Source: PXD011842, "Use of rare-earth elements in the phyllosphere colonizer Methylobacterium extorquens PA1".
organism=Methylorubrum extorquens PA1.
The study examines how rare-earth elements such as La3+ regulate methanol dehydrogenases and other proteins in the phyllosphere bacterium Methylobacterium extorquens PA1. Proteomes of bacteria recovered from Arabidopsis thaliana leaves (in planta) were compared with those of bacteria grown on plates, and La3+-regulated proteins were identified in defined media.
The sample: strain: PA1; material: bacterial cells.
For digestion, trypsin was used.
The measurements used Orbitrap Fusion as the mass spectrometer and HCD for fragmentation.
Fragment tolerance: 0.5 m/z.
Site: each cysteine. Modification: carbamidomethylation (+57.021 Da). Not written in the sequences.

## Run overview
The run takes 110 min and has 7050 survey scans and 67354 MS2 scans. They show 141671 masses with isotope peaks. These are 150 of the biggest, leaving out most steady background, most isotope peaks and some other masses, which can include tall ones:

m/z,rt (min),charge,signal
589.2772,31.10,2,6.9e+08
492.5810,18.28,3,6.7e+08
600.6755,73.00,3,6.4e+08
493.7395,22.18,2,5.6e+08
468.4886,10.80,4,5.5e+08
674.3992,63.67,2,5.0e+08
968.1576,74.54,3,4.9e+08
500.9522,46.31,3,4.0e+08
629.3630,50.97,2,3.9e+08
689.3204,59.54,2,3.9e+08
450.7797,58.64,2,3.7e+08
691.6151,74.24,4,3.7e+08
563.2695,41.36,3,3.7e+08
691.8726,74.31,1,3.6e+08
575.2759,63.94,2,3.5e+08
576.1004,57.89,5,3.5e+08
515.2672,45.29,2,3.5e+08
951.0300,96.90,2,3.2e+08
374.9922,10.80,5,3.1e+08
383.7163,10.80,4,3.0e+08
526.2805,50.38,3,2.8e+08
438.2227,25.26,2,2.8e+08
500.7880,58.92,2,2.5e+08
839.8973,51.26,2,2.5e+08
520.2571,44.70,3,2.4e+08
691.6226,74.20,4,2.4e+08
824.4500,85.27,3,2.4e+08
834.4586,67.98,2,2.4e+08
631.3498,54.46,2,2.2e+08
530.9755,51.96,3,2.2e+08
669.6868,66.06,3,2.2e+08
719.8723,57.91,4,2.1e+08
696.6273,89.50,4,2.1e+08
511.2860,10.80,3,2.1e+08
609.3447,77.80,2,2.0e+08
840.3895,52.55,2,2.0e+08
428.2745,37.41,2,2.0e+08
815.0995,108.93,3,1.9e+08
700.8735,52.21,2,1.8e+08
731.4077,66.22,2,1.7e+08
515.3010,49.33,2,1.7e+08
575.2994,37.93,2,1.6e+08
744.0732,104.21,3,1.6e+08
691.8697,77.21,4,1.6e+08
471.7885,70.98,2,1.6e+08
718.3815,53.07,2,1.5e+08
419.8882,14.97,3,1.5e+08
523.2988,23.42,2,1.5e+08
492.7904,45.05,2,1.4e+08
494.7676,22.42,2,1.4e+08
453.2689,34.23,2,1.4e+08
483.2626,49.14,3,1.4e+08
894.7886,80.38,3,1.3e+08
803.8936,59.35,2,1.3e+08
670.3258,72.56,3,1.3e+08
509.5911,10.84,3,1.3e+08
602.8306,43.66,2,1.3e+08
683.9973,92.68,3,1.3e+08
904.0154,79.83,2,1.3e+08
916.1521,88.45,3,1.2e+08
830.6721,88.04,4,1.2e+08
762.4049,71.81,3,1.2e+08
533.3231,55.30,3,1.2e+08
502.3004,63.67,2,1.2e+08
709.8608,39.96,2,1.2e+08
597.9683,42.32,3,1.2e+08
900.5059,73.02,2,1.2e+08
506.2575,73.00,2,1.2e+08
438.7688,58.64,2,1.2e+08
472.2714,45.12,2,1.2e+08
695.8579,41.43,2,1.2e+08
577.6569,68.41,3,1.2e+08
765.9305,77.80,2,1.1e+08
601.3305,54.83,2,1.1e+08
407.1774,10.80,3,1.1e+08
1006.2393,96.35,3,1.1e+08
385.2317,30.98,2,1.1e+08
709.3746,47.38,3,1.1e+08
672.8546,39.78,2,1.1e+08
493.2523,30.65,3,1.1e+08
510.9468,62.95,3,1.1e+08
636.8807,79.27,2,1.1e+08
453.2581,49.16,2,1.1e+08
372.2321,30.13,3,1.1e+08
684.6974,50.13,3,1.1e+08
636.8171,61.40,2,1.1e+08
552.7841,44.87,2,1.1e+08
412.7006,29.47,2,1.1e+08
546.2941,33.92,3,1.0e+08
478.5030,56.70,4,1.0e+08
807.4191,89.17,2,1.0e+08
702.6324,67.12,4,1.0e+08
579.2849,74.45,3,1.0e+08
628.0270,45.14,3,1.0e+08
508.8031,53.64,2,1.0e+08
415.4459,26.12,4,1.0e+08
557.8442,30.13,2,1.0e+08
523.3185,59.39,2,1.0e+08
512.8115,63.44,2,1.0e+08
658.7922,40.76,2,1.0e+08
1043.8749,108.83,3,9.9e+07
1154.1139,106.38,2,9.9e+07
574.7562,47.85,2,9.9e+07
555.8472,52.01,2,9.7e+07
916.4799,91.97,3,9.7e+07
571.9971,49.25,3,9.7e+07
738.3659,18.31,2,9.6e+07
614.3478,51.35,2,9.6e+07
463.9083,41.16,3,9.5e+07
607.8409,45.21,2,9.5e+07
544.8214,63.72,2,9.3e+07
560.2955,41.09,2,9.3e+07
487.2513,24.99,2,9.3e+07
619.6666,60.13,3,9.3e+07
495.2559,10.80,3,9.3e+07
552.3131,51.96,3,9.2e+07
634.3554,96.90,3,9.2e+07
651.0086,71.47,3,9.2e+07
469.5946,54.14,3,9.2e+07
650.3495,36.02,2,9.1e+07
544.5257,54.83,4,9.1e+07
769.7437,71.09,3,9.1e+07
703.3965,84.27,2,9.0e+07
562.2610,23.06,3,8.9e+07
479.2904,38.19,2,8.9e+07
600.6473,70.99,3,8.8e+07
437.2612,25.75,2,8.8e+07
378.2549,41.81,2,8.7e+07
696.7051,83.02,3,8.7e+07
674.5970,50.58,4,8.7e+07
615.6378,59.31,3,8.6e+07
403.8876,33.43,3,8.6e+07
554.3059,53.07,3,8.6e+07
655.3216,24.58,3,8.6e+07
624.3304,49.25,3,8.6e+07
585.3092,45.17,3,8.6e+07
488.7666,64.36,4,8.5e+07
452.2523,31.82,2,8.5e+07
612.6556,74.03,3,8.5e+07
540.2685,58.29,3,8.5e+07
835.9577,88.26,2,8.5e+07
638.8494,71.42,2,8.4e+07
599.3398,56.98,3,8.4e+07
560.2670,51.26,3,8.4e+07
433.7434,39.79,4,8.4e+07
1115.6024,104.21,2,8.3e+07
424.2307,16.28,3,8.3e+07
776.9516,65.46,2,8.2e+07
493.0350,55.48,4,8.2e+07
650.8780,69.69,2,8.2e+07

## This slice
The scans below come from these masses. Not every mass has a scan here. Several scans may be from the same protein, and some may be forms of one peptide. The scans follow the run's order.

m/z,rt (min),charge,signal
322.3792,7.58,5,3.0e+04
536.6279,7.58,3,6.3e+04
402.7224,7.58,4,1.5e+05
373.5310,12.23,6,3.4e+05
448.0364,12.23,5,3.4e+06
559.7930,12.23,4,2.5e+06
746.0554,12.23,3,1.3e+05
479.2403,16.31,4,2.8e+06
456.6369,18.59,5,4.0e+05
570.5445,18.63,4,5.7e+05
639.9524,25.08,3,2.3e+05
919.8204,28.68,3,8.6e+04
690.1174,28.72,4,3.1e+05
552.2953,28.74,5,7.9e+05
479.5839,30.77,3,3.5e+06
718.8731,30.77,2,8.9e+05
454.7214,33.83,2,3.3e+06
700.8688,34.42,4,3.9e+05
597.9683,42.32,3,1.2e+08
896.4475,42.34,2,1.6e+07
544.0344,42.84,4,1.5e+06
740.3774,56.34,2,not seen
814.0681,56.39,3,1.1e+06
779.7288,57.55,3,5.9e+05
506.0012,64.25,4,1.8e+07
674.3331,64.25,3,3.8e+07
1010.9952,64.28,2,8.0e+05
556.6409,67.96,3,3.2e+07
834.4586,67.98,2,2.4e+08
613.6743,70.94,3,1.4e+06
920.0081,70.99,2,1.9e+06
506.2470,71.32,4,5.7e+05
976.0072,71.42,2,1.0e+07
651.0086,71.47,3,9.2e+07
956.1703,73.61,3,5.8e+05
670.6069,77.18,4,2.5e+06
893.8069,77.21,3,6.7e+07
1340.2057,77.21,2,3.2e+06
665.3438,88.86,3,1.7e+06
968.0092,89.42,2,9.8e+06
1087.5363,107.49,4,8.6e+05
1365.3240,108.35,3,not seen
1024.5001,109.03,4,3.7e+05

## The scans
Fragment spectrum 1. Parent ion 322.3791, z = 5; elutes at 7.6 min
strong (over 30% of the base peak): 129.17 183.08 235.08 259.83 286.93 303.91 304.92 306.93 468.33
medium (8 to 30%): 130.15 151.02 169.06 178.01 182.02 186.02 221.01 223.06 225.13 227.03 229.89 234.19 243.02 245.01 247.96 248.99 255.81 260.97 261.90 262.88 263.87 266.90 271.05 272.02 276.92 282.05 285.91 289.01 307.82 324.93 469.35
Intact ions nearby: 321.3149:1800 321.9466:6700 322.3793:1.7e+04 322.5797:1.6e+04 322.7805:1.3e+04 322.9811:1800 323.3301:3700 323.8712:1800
What each peak is:
y2: 234.19
y4: 468.33
b2: 186.02
y1-H2O: 129.17
b2-NH3: 169.06
Best hit: GQVVCKPGSVKPHSK [90%]
From: Elongation factor Tu (tuf, A0AAX3WDS1, Methylorubrum extorquens)

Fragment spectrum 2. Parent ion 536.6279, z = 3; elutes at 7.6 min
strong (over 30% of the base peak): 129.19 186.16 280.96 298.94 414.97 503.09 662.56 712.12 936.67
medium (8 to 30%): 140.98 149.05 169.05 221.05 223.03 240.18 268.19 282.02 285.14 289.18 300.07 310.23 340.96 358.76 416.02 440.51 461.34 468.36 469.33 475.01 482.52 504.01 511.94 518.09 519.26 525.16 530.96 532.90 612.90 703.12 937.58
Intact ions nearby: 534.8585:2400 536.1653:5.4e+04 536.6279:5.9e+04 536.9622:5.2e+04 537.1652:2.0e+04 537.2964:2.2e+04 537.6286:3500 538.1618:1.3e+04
What each peak is:
y4: 468.36
y5 2+: 298.94
y8 3+: 280.96
y9: 936.67
y10 2+: 532.90
y11 2+: 612.90
y12 2+: 662.56
y13 2+: 712.12
y14 3+: 518.09
b2: 186.16
b3: 285.14
y1-H2O: 129.19
y13-H2O 2+: 703.12
b2-NH3: 169.05
b3-NH3: 268.19
precursor-H2O 3+: 530.96
y9 isotope: 937.58
Best hit: GQVVCKPGSVKPHSK [99%]
From: Elongation factor Tu (tuf, A0AAX3WDS1, Methylorubrum extorquens)

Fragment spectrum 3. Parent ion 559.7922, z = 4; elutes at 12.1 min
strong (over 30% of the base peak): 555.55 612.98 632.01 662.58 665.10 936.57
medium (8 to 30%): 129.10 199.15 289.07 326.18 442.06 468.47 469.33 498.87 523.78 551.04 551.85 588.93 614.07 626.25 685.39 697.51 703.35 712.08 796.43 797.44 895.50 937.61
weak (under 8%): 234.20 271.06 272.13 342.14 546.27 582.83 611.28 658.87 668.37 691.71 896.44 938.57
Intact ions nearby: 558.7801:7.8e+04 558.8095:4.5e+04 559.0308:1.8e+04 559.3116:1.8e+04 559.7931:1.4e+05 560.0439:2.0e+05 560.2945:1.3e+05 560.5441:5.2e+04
Against scan 2, this peptide measures about 628.28 Da heavier. Recurring here: that scan's y9, y11 2+, y12 2+ and y13 2+.
What each peak is:
y2: 234.20
y9: 936.57
y11 2+: 612.98
y12 2+: 662.58
y12 3+: 442.06
y13 2+: 712.08
y16 3+: 588.93
y17 3+: 632.01
y18 3+: 665.10
y1-H2O: 129.10
y10-H2O 2+: 523.78
b3-H2O: 326.18
b5-H2O: 611.28
b7-H2O: 796.43
b8-H2O: 895.50
precursor-H2O 4+: 555.55
b7-H2O isotope: 797.44
y9 isotope: 937.61
Best hit: EDVERGQVVCKPGSVKPHSK [99%]
From: Elongation factor Tu (tuf, A0AAX3WDS1, Methylorubrum extorquens)

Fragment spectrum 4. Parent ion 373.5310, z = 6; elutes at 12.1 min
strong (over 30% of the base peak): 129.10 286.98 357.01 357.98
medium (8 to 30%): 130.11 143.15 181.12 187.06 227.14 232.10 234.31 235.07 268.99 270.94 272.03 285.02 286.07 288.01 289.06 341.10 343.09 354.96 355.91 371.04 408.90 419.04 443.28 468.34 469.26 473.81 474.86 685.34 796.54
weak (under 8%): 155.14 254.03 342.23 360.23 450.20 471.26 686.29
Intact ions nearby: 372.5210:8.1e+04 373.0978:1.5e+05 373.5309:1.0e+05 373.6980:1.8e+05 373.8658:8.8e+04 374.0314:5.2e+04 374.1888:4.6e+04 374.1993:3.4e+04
What each peak is:
y2: 234.31
y4: 468.34
y1-H2O: 129.10
y4-H2O: 450.20
b2-H2O: 227.14
Best hit: EDVERGQVVCKPGSVKPHSK [90%]
From: Elongation factor Tu (tuf, A0AAX3WDS1, Methylorubrum extorquens)

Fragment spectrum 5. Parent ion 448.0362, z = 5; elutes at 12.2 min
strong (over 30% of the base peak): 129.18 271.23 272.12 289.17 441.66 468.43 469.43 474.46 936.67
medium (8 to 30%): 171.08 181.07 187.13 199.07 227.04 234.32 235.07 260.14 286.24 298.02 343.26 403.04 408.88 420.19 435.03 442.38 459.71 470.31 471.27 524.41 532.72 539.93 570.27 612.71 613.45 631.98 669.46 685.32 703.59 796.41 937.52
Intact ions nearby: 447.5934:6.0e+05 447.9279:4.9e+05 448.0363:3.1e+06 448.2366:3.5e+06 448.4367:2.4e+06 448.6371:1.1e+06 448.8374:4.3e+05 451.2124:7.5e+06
Same neutral mass as scan 3, in a different charge state and at about the same time. The peaks in common include scan 3's y2, y9, y12 3+ and y17 3+.
What each peak is:
y2: 234.32
y4: 468.43
y9: 936.67
y12 3+: 442.38
y17 3+: 631.98
y1-H2O: 129.18
b6-NH3: 669.46
y9 isotope: 937.52
Best hit: EDVERGQVVCKPGSVKPHSK [99%]
From: Elongation factor Tu (tuf, A0AAX3WDS1, Methylorubrum extorquens)

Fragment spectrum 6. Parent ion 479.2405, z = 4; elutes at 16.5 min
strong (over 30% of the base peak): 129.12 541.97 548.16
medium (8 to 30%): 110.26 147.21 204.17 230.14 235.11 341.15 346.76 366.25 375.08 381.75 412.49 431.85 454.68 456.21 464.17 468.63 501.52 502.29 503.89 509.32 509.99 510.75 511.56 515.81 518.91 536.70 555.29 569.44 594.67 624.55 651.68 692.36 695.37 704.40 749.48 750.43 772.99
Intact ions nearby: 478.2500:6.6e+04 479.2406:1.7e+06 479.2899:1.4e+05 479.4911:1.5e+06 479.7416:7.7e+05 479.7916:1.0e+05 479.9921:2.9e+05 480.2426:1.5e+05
What each peak is:
y1: 147.21
y2: 204.17
y3: 341.15
y4: 456.21
y5: 555.29
y6: 692.36
y6 2+: 346.76
y7: 749.48
y8 2+: 431.85
y10 2+: 510.75
y12 2+: 624.55
y13 2+: 704.40
y14 2+: 772.99
y14 3+: 515.81
y15 3+: 548.16
y1-H2O: 129.12
H immonium: 110.26
y7 isotope: 750.43
Best hit: (carb)-TKPHCNIGTIGHVDHGK [60%] or TK(carb)PHCNIGTIGHVDHGK [5%]
The doubt is over which residue is modified.
From: Elongation factor Tu (tuf, A0AAX3WDS1, Methylorubrum extorquens), if the peptide is right

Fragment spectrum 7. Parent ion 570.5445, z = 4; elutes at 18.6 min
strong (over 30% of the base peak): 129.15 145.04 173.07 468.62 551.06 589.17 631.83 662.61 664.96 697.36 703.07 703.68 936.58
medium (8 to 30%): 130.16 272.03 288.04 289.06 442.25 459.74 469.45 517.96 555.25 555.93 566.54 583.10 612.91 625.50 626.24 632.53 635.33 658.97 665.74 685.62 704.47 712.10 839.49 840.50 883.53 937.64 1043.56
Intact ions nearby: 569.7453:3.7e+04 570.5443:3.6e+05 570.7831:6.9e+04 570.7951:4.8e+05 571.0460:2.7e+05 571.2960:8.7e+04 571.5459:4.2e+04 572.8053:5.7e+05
Compared with scan 5, this peptide measures about 43.00 Da heavier. Recurring here: that scan's y9, y12 3+ and y17 3+.
What each peak is:
y8: 839.49
y9: 936.58
y11 2+: 612.91
y12 2+: 662.61
y12 3+: 442.25
y14 3+: 517.96
y17 3+: 631.83
y18 3+: 664.96
b1: 173.07
b2: 288.04
y1-H2O: 129.15
b7-NH3: 840.50
a1: 145.04
y19 3+ or y13-H2O 2+: 703.07
y9 isotope: 937.64
Best hit: (carb)-EDVERGQVVCKPGSVKPHSK [85%]
From: Elongation factor Tu (tuf, A0AAX3WDS1, Methylorubrum extorquens)

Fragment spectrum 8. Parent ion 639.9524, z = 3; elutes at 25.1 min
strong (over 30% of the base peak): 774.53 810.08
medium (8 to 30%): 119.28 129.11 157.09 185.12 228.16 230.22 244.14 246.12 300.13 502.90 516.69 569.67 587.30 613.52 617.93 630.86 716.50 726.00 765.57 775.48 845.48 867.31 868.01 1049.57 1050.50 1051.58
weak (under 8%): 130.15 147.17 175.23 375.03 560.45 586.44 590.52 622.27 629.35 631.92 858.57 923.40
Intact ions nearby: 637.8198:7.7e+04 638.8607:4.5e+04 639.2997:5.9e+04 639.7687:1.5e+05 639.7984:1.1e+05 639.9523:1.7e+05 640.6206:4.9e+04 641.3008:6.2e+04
What each peak is:
y1: 175.23
y2: 246.12
y3: 375.03
y9 2+: 502.90
y10 2+: 560.45
y11 2+: 617.93
y13 2+: 726.00
y14 2+: 774.53
y14 3+: 516.69
y15 2+: 810.08
y16 2+: 867.31
b2: 185.12
b3: 300.13
b12 2+: 622.27
y2-H2O: 228.16
y14-H2O 2+: 765.57
b12-H2O 2+: 613.52
a2 or y1-H2O: 157.09
Best hit: ALDAPSEDDEAESGREAR [99%]
From: Transcriptional regulator, MarR family (TK0001_3300, A0A1P8QTW5, Methylorubrum extorquens)

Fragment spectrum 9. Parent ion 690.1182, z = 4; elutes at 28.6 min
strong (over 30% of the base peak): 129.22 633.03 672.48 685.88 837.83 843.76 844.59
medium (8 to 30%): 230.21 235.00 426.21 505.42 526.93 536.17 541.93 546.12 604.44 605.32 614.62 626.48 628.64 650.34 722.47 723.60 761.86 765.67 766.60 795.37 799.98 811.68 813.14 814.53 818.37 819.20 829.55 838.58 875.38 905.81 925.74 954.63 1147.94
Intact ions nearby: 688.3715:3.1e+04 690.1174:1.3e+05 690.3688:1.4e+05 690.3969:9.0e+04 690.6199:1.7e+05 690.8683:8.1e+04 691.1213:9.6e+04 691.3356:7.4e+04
What each peak is:
y6: 604.44
y12 2+: 614.62
y16 2+: 818.37
y17 2+: 875.38
y18 2+: 925.74
y22 2+: 1147.94
y24 3+: 843.76
b2: 230.21
b7 2+: 426.21
b9 2+: 505.42
b23 3+: 799.98
y1-H2O: 129.22
y16 3+ or y11 2+: 546.12
y22 3+ or b14 2+: 765.67
precursor-H2O 4+: 685.88
Best hit: TKPHCNIGTIGHVDHGKTSLTAAITK [99%]
From: Elongation factor Tu (tuf, A0AAX3WDS1, Methylorubrum extorquens)

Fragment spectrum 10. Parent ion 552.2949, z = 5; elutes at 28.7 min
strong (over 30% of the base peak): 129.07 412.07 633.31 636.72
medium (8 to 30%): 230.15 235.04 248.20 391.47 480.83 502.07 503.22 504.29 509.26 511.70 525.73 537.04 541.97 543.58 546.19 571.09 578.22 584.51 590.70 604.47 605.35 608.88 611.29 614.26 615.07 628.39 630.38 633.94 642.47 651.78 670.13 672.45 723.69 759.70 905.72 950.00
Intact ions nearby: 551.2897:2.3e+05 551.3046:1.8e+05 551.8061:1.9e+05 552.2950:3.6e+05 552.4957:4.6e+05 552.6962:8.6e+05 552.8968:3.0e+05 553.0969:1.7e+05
What each peak is:
y2: 248.20
y5: 503.22
y6: 604.47
y9: 905.72
y19 3+: 636.72
b2: 230.15
y1-H2O: 129.07
y16 3+ or y11 2+: 546.19
Best hit: TKPHCNIGTIGHVDHGKTSLTAAITK [90%]
From: Elongation factor Tu (tuf, A0AAX3WDS1, Methylorubrum extorquens)

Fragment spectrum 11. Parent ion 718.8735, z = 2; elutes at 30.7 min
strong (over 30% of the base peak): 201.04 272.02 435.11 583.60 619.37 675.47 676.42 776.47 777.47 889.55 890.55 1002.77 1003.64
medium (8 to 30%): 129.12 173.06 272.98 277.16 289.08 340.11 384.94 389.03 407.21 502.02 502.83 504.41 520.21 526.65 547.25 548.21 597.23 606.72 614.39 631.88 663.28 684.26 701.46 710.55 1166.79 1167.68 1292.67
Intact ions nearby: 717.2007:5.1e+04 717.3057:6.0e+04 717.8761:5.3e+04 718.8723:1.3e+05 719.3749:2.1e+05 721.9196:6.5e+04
What each peak is:
y3: 289.08
y5: 547.25
y6: 675.47
y7: 776.47
y7 2+: 389.03
y8: 889.55
y9: 1002.77
y9 2+: 502.02
y10 2+: 583.60
b2: 201.04
b3: 272.02
b4: 435.11
b12 2+: 631.88
a2: 173.06
a4: 407.21
a5: 520.21
y7 isotope: 777.47
Best hit: AEAYILTKEEGGR [99%]
From: Elongation factor Tu (tuf, A0AAX3WDS1, Methylorubrum extorquens)

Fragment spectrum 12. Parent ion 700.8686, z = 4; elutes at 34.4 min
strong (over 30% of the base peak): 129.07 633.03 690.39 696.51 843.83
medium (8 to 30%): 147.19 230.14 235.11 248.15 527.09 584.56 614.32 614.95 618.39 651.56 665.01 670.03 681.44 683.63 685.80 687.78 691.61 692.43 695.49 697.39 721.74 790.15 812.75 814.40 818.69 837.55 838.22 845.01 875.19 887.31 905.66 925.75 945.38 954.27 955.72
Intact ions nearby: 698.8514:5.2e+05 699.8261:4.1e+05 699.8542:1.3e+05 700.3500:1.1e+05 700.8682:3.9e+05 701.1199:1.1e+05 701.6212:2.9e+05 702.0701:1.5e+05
What each peak is:
y1: 147.19
y2: 248.15
y9: 905.66
y14 2+: 721.74
y15 2+: 790.15
y16 2+: 818.69
y17 2+: 875.19
y18 2+: 925.75
y19 2+: 954.27
y24 3+: 843.83
b17 3+: 633.03
b23 3+: 814.40
y1-H2O: 129.07
y2-H2O: 230.14
b9 2+ or y15 3+: 527.09
precursor-H2O 4+: 696.51
Best hit: (carb)-TKPHCNIGTIGHVDHGKTSLTAAITK [25%] or TK(carb)PHCNIGTIGHVDHGKTSLTAAITK [5%]
The doubt is over which residue is modified.
From: Elongation factor Tu (tuf, A0AAX3WDS1, Methylorubrum extorquens), if the peptide is right

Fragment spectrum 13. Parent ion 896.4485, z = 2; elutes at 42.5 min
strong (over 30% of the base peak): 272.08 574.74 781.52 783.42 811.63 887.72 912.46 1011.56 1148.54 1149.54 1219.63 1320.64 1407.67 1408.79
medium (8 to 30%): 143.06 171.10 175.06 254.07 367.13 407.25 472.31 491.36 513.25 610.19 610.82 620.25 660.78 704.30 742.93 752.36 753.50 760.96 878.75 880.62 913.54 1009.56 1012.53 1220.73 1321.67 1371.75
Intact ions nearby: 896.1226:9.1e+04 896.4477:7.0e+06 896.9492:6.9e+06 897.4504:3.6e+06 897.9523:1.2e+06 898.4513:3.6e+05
What each peak is:
y1: 175.06
y4: 491.36
y5: 620.25
y6: 783.42
y7: 912.46
y8: 1011.56
y9: 1148.54
y9 2+: 574.74
y10: 1219.63
y10 2+: 610.19
y11: 1320.64
y11 2+: 660.78
y12: 1407.67
y12 2+: 704.30
y13 2+: 760.96
y14 2+: 811.63
b2: 171.10
b3: 272.08
b5: 472.31
b8: 781.52
b9: 880.62
b10: 1009.56
b3-H2O: 254.07
b4-H2O: 367.13
a2: 143.06
a8: 753.50
precursor-H2O 2+: 887.72
y7 isotope: 913.54
y8 isotope: 1012.53
y9 isotope: 1149.54
y10 isotope: 1220.73
y11 isotope: 1321.67
y12 isotope: 1408.79
Best hit: GITISTAHVEYETTNR [99%]
From: Elongation factor Tu (tuf, A0AAX3WDS1, Methylorubrum extorquens)

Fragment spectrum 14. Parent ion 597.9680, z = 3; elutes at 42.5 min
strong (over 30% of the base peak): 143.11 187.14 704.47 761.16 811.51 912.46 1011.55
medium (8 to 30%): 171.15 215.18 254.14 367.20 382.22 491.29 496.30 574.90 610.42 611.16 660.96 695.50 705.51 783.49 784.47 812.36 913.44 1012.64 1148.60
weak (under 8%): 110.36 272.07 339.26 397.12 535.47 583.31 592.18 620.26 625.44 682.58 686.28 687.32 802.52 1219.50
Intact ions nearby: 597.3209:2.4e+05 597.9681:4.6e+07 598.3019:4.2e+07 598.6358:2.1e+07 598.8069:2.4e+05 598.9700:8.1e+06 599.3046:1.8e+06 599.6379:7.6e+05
The same neutral mass as scan 13, in a different charge state and at about the same time. The peaks in common include scan 13's y9, y9 2+, y10, y10 2+, y11 2+, y12 2+, y13 2+ and y14 2+.
What each peak is:
y4: 491.29
y5: 620.26
y6: 783.49
y7: 912.46
y8: 1011.55
y9: 1148.60
y9 2+: 574.90
y10: 1219.50
y10 2+: 610.42
y11 2+: 660.96
y12 2+: 704.47
y13 2+: 761.16
y14 2+: 811.51
b2: 171.15
y12-H2O 2+: 695.50
y14-H2O 2+: 802.52
b3-H2O: 254.14
b4-H2O: 367.20
b8-H2O 2+: 382.22
b10-H2O 2+: 496.30
a2: 143.11
precursor-H2O 3+: 592.18
y6 isotope: 784.47
y7 isotope: 913.44
y8 isotope: 1012.64
Best hit: GITISTAHVEYETTNR [99%]
From: Elongation factor Tu (tuf, A0AAX3WDS1, Methylorubrum extorquens)

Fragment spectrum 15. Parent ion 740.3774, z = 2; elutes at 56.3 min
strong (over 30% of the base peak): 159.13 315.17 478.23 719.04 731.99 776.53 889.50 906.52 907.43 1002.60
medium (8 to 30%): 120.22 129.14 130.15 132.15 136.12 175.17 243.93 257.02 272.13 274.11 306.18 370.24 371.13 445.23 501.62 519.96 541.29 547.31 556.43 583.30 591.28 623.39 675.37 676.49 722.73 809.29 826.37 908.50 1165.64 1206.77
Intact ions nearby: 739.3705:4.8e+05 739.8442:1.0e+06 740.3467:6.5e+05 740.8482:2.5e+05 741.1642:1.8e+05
Relative to scan 11, this peptide measures about 43.01 Da heavier. The peaks in common include scan 11's y5, y6, y7, y8, y9 and y10 2+. Moved by the same mass: that scan's b3 to 315.17, b4 to 478.23.
What each peak is:
y1: 175.17
y5: 547.31
y6: 675.37
y7: 776.53
y8: 889.50
y8 2+: 445.23
y9: 1002.60
y10: 1165.64
y10 2+: 583.30
b3: 315.17
b4: 478.23
b5: 591.28
y3-NH3: 272.13
Y immonium: 136.12
Best hit: (carb)-AEAYILTKEEGGR [85%]
From: Elongation factor Tu (tuf, A0AAX3WDS1, Methylorubrum extorquens)

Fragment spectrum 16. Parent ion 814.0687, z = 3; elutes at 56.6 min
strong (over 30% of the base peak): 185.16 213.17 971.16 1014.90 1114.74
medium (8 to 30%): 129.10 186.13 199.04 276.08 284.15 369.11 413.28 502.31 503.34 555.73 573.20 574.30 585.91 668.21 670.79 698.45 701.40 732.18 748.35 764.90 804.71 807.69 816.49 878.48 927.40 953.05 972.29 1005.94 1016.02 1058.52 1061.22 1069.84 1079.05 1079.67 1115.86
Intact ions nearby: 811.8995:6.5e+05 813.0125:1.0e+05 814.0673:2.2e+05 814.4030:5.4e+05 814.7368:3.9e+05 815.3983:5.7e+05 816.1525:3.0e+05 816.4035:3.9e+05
What each peak is:
y2: 276.08
y4: 502.31
y5: 573.20
y6: 701.40
y7: 816.49
y11 2+: 668.21
y15 2+: 878.48
y18 2+: 971.16
y19 2+: 1014.90
y20 2+: 1079.05
y21 2+: 1114.74
b2: 213.17
b3: 284.15
b4: 413.28
y1-H2O: 129.10
a2: 185.16
Best hit: VLAESGGATFTAYDQIDKAPEEK [99%]
From: Elongation factor Tu (tuf, A0AAX3WDS1, Methylorubrum extorquens)

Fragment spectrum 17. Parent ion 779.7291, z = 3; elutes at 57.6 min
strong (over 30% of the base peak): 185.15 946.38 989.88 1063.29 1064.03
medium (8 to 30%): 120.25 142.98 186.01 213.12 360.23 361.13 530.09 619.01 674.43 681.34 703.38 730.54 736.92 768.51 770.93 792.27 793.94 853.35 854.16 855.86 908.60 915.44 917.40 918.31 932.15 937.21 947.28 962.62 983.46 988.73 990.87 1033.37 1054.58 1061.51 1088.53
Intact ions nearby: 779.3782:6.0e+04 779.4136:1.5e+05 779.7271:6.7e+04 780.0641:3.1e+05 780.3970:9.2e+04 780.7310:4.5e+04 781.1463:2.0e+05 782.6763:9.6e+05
What each peak is:
y3: 361.13
y6: 674.43
y16 2+: 853.35
y18 2+: 917.40
y19 2+: 946.38
y20 2+: 989.88
y21 2+: 1063.29
b2: 213.12
b3: 360.23
y18-H2O 2+: 908.60
a2: 185.15
Best hit: LVFSGGAGSTREDAVSEAEIVSR [99%]
From: YdcF family protein (KEC54_16695, A0AAX3WPI3, Methylorubrum extorquens)

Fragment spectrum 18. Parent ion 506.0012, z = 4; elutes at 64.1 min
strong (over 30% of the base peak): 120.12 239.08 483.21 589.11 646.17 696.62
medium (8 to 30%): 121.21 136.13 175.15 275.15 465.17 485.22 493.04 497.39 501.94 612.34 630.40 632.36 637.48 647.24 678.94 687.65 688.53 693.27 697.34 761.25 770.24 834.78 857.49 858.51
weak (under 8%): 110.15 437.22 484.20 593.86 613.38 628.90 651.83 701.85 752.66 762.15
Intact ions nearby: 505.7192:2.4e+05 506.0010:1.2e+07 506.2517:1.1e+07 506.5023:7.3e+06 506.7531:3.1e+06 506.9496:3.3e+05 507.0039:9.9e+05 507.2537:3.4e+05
What each peak is:
y1: 175.15
y3: 485.22
y4: 632.36
y6: 857.49
y8 2+: 589.11
y9 2+: 646.17
y10 2+: 696.62
y11 2+: 770.24
y14 3+: 628.90
b2: 239.08
b4: 483.21
b5: 630.40
b4-H2O: 465.17
b5-H2O: 612.34
F immonium: 120.12
Y immonium: 136.13
b4 isotope: 484.20
b5-H2O isotope: 613.38
y6 isotope: 858.51
Best hit: HTPFFTNYRPQFYFR [99%]
From: Elongation factor Tu (tuf, A0AAX3WDS1, Methylorubrum extorquens)

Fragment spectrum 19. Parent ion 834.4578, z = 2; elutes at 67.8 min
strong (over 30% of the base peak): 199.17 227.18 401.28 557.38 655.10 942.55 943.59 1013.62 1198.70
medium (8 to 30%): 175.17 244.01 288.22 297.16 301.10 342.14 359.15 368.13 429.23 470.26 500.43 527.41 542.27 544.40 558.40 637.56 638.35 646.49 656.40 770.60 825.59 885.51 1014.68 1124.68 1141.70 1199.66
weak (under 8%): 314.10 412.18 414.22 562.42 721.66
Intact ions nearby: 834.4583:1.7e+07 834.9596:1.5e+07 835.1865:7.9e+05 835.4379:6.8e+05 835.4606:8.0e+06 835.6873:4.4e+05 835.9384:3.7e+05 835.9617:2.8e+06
What each peak is:
y1: 175.17
y2: 288.22
y3: 401.28
y4: 500.43
y5: 557.38
y6: 656.40
y7: 770.60
y8: 885.51
y9: 942.55
y10: 1013.62
y11: 1141.70
y12: 1198.70
y14 2+: 721.66
b2: 227.18
b3: 342.14
b4: 470.26
b5: 527.41
y11-NH3: 1124.68
y11-H2O 2+: 562.42
y13-H2O 2+: 655.10
b6-NH3: 638.35
a2: 199.17
a3: 314.10
precursor-H2O 2+: 825.59
y5 isotope: 558.40
y9 isotope: 943.59
y10 isotope: 1014.68
y12 isotope: 1199.66
Best hit: LLDQGQAGDNVGVLLR [99%]
From: Elongation factor Tu (tuf, A0AAX3WDS1, Methylorubrum extorquens)

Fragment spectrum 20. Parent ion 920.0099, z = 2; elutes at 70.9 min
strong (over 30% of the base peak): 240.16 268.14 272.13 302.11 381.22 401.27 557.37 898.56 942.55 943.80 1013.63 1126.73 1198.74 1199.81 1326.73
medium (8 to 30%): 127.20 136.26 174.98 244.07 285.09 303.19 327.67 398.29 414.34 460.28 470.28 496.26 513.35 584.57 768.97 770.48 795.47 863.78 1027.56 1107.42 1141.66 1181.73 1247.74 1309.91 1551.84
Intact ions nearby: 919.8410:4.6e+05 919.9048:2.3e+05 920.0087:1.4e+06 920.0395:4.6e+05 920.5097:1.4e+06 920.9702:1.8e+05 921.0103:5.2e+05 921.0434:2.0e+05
Relative to scan 19, the neutral mass is about 171.10 Da heavier. Recurring here: scan 19's y1, y3, y5, y7, y9, y10, y11 and y12. Shifted by that mass: that scan's b2 to 398.29 (b3 here), b3 to 513.35 (b4 here).
What each peak is:
y1: 174.98
y3: 401.27
y5: 557.37
y7: 770.48
y9: 942.55
y10: 1013.63
y11: 1141.66
y12: 1198.74
y13: 1326.73
b2: 285.09
b3: 398.29
b4: 513.35
b15: 1551.84
y12-NH3: 1181.73
y15-H2O 2+: 768.97
b2-NH3: 268.14
b3-NH3: 381.22
b4-NH3: 496.26
y12 isotope: 1199.81
Best hit: (carb)-KLLDQGQAGDNVGVLLR [80%] or K(carb)LLDQGQAGDNVGVLLR [5%]
The doubt is over which residue is modified.
From: Elongation factor Tu (tuf, A0AAX3WDS1, Methylorubrum extorquens)

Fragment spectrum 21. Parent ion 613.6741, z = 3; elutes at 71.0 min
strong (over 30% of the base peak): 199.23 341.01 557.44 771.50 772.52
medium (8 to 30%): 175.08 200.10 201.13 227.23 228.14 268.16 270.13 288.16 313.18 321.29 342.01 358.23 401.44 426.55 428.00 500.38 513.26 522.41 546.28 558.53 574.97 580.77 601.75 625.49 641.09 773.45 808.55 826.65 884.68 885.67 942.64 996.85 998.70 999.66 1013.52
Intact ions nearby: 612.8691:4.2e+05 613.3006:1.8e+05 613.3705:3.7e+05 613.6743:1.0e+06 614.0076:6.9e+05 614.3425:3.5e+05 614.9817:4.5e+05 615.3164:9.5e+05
Compared with scan 19, this peptide measures about 171.10 Da heavier. Shared peaks include that scan's y1, y2, y3, y4, y5, y8, y9 and y10. Moved by the same mass: scan 19's b3 to 513.26 (b4 here).
What each peak is:
y1: 175.08
y2: 288.16
y3: 401.44
y4: 500.38
y5: 557.44
y8: 885.67
y9: 942.64
y10: 1013.52
b4: 513.26
b5 2+: 321.29
y2-H2O: 270.13
b2-NH3: 268.16
y5 isotope: 558.53
Best hit: (carb)-KLLDQGQAGDNVGVLLR [85%]
From: Elongation factor Tu (tuf, A0AAX3WDS1, Methylorubrum extorquens)

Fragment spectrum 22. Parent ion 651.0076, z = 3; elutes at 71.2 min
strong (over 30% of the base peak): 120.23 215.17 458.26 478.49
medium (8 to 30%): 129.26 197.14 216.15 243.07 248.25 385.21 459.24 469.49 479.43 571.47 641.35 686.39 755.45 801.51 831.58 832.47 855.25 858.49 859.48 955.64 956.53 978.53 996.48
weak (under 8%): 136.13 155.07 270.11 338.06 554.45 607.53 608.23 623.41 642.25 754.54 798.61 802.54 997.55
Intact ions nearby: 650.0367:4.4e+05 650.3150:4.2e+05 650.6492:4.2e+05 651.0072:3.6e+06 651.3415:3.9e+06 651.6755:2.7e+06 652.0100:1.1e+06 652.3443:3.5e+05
What each peak is:
y2: 248.25
y4: 458.26
y6: 686.39
y7: 801.51
y8: 858.49
y9: 955.64
y9 2+: 478.49
y14 2+: 798.61
y15 2+: 855.25
y16 3+: 608.23
b2: 243.07
b8: 996.48
y9-H2O 2+: 469.49
b7-H2O: 831.58
b8-H2O: 978.53
a2: 215.17
y5 or b5: 571.47
F immonium: 120.23
Y immonium: 136.13
y4 isotope: 459.24
y7 isotope: 802.54
b7-H2O isotope: 832.47
y8 isotope: 859.48
b8 isotope: 997.55
Best hit: ELLSKYDFPGDDIPITK [99%]
From: Elongation factor Tu (tuf, A0AAX3WDS1, Methylorubrum extorquens)

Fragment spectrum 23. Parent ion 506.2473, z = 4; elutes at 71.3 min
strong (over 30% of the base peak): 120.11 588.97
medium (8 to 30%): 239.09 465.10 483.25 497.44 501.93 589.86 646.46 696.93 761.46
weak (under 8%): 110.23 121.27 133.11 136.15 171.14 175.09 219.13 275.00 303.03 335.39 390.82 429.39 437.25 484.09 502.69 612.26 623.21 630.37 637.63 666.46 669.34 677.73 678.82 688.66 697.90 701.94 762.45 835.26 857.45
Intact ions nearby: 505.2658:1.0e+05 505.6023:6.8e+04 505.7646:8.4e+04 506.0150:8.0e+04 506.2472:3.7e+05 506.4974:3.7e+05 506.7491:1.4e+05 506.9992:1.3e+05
Against scan 18, this peptide measures about 0.98 Da heavier. The peaks in common include scan 18's b2, b4, b5, y1, y6, y8 2+, y9 2+ and y10 2+.
What each peak is:
y1: 175.09
y6: 857.45
y6 2+: 429.39
y8 2+: 588.97
y9 2+: 646.46
y10 2+: 696.93
b2: 239.09
b4: 483.25
b5: 630.37
y11-H2O 2+: 761.46
b5-H2O: 612.26
y10 3+ or b4-H2O: 465.10
precursor-H2O 4+: 501.93
F immonium: 120.11
Y immonium: 136.15
b4 isotope: 484.09
Best hit: HTPFFTN(deam)YRPQFYFR [98%]
From: Elongation factor Tu (tuf, A0AAX3WDS1, Methylorubrum extorquens)

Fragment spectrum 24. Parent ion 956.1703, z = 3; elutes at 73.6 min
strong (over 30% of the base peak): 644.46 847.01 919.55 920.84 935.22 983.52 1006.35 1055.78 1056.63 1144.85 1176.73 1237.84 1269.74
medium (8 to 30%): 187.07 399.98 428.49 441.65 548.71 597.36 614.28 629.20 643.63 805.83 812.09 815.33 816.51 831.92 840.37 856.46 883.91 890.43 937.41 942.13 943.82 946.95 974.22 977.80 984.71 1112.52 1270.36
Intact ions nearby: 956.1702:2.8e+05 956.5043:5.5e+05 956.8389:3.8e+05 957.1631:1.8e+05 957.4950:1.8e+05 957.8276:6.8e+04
What each peak is: no ion series assigned
Best hit: not identified

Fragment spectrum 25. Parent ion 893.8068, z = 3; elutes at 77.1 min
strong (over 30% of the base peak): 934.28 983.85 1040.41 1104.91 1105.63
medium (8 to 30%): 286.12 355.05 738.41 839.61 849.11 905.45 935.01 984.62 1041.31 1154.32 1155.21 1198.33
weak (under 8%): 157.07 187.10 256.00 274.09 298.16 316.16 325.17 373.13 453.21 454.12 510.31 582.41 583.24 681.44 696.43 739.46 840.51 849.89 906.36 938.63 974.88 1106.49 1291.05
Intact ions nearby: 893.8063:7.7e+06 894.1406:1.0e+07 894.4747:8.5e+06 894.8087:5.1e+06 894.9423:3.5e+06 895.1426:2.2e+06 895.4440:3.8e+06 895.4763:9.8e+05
What each peak is:
y3: 453.21
y4: 582.41
y5: 681.44
y6: 738.41
y7: 839.61
y8: 938.63
y15 2+: 849.11
y16 2+: 905.45
y17 2+: 934.28
y18 2+: 983.85
y19 2+: 1040.41
y20 2+: 1104.91
y21 2+: 1154.32
b3: 286.12
b4: 373.13
b4 2+: 187.10
b4-H2O: 355.05
b7-H2O: 696.43
y6 isotope: 739.46
y7 isotope: 840.51
Best hit: VGESVEIVGIRPTTTTTVTGVEMFR [99%]
From: Elongation factor Tu (tuf, A0AAX3WDS1, Methylorubrum extorquens)

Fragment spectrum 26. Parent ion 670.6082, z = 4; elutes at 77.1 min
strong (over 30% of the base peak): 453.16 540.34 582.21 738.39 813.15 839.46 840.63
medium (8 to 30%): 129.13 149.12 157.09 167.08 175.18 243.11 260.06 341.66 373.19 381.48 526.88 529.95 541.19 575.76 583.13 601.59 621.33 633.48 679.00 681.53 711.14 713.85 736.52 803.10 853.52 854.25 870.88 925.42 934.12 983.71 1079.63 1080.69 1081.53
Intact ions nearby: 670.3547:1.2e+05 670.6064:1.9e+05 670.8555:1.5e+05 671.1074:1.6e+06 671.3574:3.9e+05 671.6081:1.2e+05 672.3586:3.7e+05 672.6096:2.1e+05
Same neutral mass as scan 25, at another charge and at about the same time. Recurring here: that scan's b4, y3, y4, y5, y6, y7 and y17 2+.
What each peak is:
y1: 175.18
y3: 453.16
y4: 582.21
y5: 681.53
y6: 738.39
y7: 839.46
y11 2+: 621.33
y17 2+: 934.12
b2: 157.09
b4: 373.19
b14-H2O 2+: 711.14
a2: 129.13
y18 2+ or b10: 983.71
y4 isotope: 583.13
y7 isotope: 840.63
Best hit: VGESVEIVGIRPTTTTTVTGVEMFR [99%]
From: Elongation factor Tu (tuf, A0AAX3WDS1, Methylorubrum extorquens)

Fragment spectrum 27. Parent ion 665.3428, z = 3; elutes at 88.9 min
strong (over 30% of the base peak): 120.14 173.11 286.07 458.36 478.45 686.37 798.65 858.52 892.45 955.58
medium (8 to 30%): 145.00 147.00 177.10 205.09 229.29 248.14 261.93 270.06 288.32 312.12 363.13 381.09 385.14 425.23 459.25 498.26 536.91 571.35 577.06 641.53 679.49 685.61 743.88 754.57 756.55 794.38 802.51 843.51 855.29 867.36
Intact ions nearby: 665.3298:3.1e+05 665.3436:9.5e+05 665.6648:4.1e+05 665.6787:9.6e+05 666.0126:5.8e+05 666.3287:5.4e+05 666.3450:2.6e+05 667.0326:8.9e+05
Relative to scan 22, the neutral mass is about 43.01 Da heavier. Shared peaks include that scan's y2, y4, y6, y8, y9, y9 2+, y14 2+ and y15 2+. Moved by the same mass: scan 22's b2 to 286.07.
What each peak is:
y1: 147.00
y2: 248.14
y4: 458.36
y5: 571.35
y6: 686.37
y8: 858.52
y9: 955.58
y9 2+: 478.45
y14 2+: 798.65
y15 2+: 855.29
b1: 173.11
b2: 286.07
b7: 892.45
a1: 145.00
F immonium: 120.14
y4 isotope: 459.25
Best hit: (carb)-ELLSKYDFPGDDIPITK [90%]
From: Elongation factor Tu (tuf, A0AAX3WDS1, Methylorubrum extorquens)

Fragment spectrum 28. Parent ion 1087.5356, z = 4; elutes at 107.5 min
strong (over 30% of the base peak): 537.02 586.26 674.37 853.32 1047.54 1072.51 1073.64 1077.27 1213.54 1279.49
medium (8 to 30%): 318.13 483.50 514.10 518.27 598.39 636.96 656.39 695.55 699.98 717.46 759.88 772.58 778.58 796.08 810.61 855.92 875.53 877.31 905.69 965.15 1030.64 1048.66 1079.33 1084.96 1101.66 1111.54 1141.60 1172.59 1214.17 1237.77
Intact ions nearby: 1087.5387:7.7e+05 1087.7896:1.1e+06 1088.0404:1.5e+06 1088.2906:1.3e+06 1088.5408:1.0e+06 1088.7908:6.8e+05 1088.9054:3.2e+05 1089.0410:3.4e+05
What each peak is:
y9: 1072.51
y9 2+: 537.02
y10 2+: 586.26
y15 2+: 855.92
y22 2+: 1213.54
b3: 318.13
b5: 518.27
y5-H2O or b7-H2O: 656.39
y5 or b7: 674.37
y9 isotope: 1073.64
Best hit: TTDVTGVCTLPEGTEMVMPGDNVTMDVVLIVPVAMEEKLR [60%]
From: Elongation factor Tu (tuf, A0AAX3WDS1, Methylorubrum extorquens), if the peptide is right

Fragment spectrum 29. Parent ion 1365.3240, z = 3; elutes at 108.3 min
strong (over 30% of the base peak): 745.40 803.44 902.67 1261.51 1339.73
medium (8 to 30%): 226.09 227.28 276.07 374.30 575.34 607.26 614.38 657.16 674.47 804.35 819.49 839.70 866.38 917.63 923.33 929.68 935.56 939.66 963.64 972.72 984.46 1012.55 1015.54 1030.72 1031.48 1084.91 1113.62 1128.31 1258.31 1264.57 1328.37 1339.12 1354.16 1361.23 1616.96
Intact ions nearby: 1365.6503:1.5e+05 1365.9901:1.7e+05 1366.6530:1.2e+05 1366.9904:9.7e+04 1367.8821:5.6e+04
What each peak is:
y2: 276.07
y5: 607.26
y7: 803.44
y8: 902.67
y9: 1015.54
y11 2+: 614.38
b6: 575.34
b7: 674.47
b9: 935.56
y23-H2O 2+: 1258.31
y7 isotope: 804.35
Best hit: TTDVTGVCTLPEGTEMVMPGDNVTM(ox)DVVLIVPVAMEEK [35%] or TTDVTGVCTLPEGTEMVM(ox)PGDNVTMDVVLIVPVAMEEK [30%] or TTDVTGVCTLPEGTEM(ox)VMPGDNVTMDVVLIVPVAMEEK [25%]
The doubt is over which residue is modified.
From: Elongation factor Tu (tuf, A0AAX3WDS1, Methylorubrum extorquens)

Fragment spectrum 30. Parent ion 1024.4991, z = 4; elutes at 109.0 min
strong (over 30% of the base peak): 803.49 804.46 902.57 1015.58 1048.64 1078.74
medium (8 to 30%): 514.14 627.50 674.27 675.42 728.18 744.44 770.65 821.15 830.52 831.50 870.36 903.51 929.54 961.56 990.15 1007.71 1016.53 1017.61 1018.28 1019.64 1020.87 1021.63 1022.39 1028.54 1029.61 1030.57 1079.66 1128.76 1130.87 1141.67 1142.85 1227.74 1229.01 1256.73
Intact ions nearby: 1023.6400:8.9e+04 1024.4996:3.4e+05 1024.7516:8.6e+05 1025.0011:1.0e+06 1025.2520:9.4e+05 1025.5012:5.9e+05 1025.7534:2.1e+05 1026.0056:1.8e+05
What each peak is:
y7: 803.49
y8: 902.57
y9: 1015.58
y10: 1128.76
y11: 1227.74
y20 2+: 1078.74
b10: 1048.64
b12-H2O: 1256.73
y7 isotope: 804.46
y8 isotope: 903.51
y9 isotope: 1016.53
Best hit: TTDVTGVCTLPEGTEM(ox)VMPGDNVTMDVVLIVPVAMEEK selected as M+1 [30%] or TTDVTGVCTLPEGTEMVM(ox)PGDNVTMDVVLIVPVAMEEK selected as M+1 [25%]
The doubt is over which residue is modified.
From: Elongation factor Tu (tuf, A0AAX3WDS1, Methylorubrum extorquens), if the peptide is right

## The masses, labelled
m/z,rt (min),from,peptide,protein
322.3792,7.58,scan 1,GQVVCKPGSVKPHSK,tuf
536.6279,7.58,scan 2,GQVVCKPGSVKPHSK,tuf
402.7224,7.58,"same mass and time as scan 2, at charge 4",GQVVCKPGSVKPHSK,tuf
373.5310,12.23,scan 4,EDVERGQVVCKPGSVKPHSK,tuf
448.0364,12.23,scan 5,EDVERGQVVCKPGSVKPHSK,tuf
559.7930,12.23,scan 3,EDVERGQVVCKPGSVKPHSK,tuf
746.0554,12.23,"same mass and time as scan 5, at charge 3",EDVERGQVVCKPGSVKPHSK,tuf
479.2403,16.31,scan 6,(carb)-TKPHCNIGTIGHVDHGK (uncertain),"tuf, if the peptide is right"
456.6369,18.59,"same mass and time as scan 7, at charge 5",(carb)-EDVERGQVVCKPGSVKPHSK,tuf
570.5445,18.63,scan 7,(carb)-EDVERGQVVCKPGSVKPHSK,tuf
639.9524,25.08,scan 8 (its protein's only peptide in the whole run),ALDAPSEDDEAESGREAR,"Transcriptional regulator, MarR family (A0A1P8QTW5) (rests on one peptide)"
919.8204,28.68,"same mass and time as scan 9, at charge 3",TKPHCNIGTIGHVDHGKTSLTAAITK,tuf
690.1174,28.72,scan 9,TKPHCNIGTIGHVDHGKTSLTAAITK,tuf
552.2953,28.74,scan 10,TKPHCNIGTIGHVDHGKTSLTAAITK,tuf
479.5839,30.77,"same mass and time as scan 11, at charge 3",AEAYILTKEEGGR,tuf
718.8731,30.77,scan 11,AEAYILTKEEGGR,tuf
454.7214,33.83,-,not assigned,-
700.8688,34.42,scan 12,(carb)-TKPHCNIGTIGHVDHGKTSLTAAITK (only a guess),"tuf, if the peptide is right"
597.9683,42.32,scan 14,GITISTAHVEYETTNR,tuf
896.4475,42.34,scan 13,GITISTAHVEYETTNR,tuf
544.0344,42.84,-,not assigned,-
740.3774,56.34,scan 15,(carb)-AEAYILTKEEGGR,tuf
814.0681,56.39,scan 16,VLAESGGATFTAYDQIDKAPEEK,tuf
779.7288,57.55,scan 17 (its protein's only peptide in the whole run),LVFSGGAGSTREDAVSEAEIVSR,YdcF family protein (A0AAX3WPI3) (rests on one peptide)
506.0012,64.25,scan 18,HTPFFTNYRPQFYFR,tuf
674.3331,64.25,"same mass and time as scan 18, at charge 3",HTPFFTNYRPQFYFR,tuf
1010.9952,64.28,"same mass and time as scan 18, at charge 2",HTPFFTNYRPQFYFR,tuf
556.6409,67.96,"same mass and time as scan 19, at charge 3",LLDQGQAGDNVGVLLR,tuf
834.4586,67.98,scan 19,LLDQGQAGDNVGVLLR,tuf
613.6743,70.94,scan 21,(carb)-KLLDQGQAGDNVGVLLR,tuf
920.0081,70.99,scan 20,(carb)-KLLDQGQAGDNVGVLLR (site uncertain),tuf
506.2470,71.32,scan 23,HTPFFTN(deam)YRPQFYFR,tuf
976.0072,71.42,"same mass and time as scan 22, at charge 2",ELLSKYDFPGDDIPITK,tuf
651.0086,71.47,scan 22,ELLSKYDFPGDDIPITK,tuf
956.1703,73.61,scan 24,not assigned,-
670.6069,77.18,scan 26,VGESVEIVGIRPTTTTTVTGVEMFR,tuf
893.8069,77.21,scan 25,VGESVEIVGIRPTTTTTVTGVEMFR,tuf
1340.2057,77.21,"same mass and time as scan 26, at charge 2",VGESVEIVGIRPTTTTTVTGVEMFR,tuf
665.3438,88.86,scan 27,(carb)-ELLSKYDFPGDDIPITK,tuf
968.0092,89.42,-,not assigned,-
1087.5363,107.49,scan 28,TTDVTGVCTLPEGTEMVMPGDNVTMDVVLIVPVAMEEKLR (uncertain),"tuf, if the peptide is right"
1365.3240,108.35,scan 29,TTDVTGVCTLPEGTEMVMPGDNVTM(ox)DVVLIVPVAMEEK (site uncertain),tuf
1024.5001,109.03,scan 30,TTDVTGVCTLPEGTEM(ox)VMPGDNVTMDVVLIVPVAMEEK selected as M+1 (only a guess),"tuf, if the peptide is right"

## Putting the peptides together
- Scans 1, 2, 3, 4, 5, 7, 9, 10, 11, 13, 14, 15, 16, 18, 19, 20, 21, 22, 23, 25, 26, 27 and 29: 12 peptides of Elongation factor Tu (tuf, A0AAX3WDS1, Methylorubrum extorquens). These scans cover residues 9-57, 60-75, 156-172, 241-282, 287-306 and 309-374 of its 396 residues. Scans 6, 12, 28 and 30 may belong here too.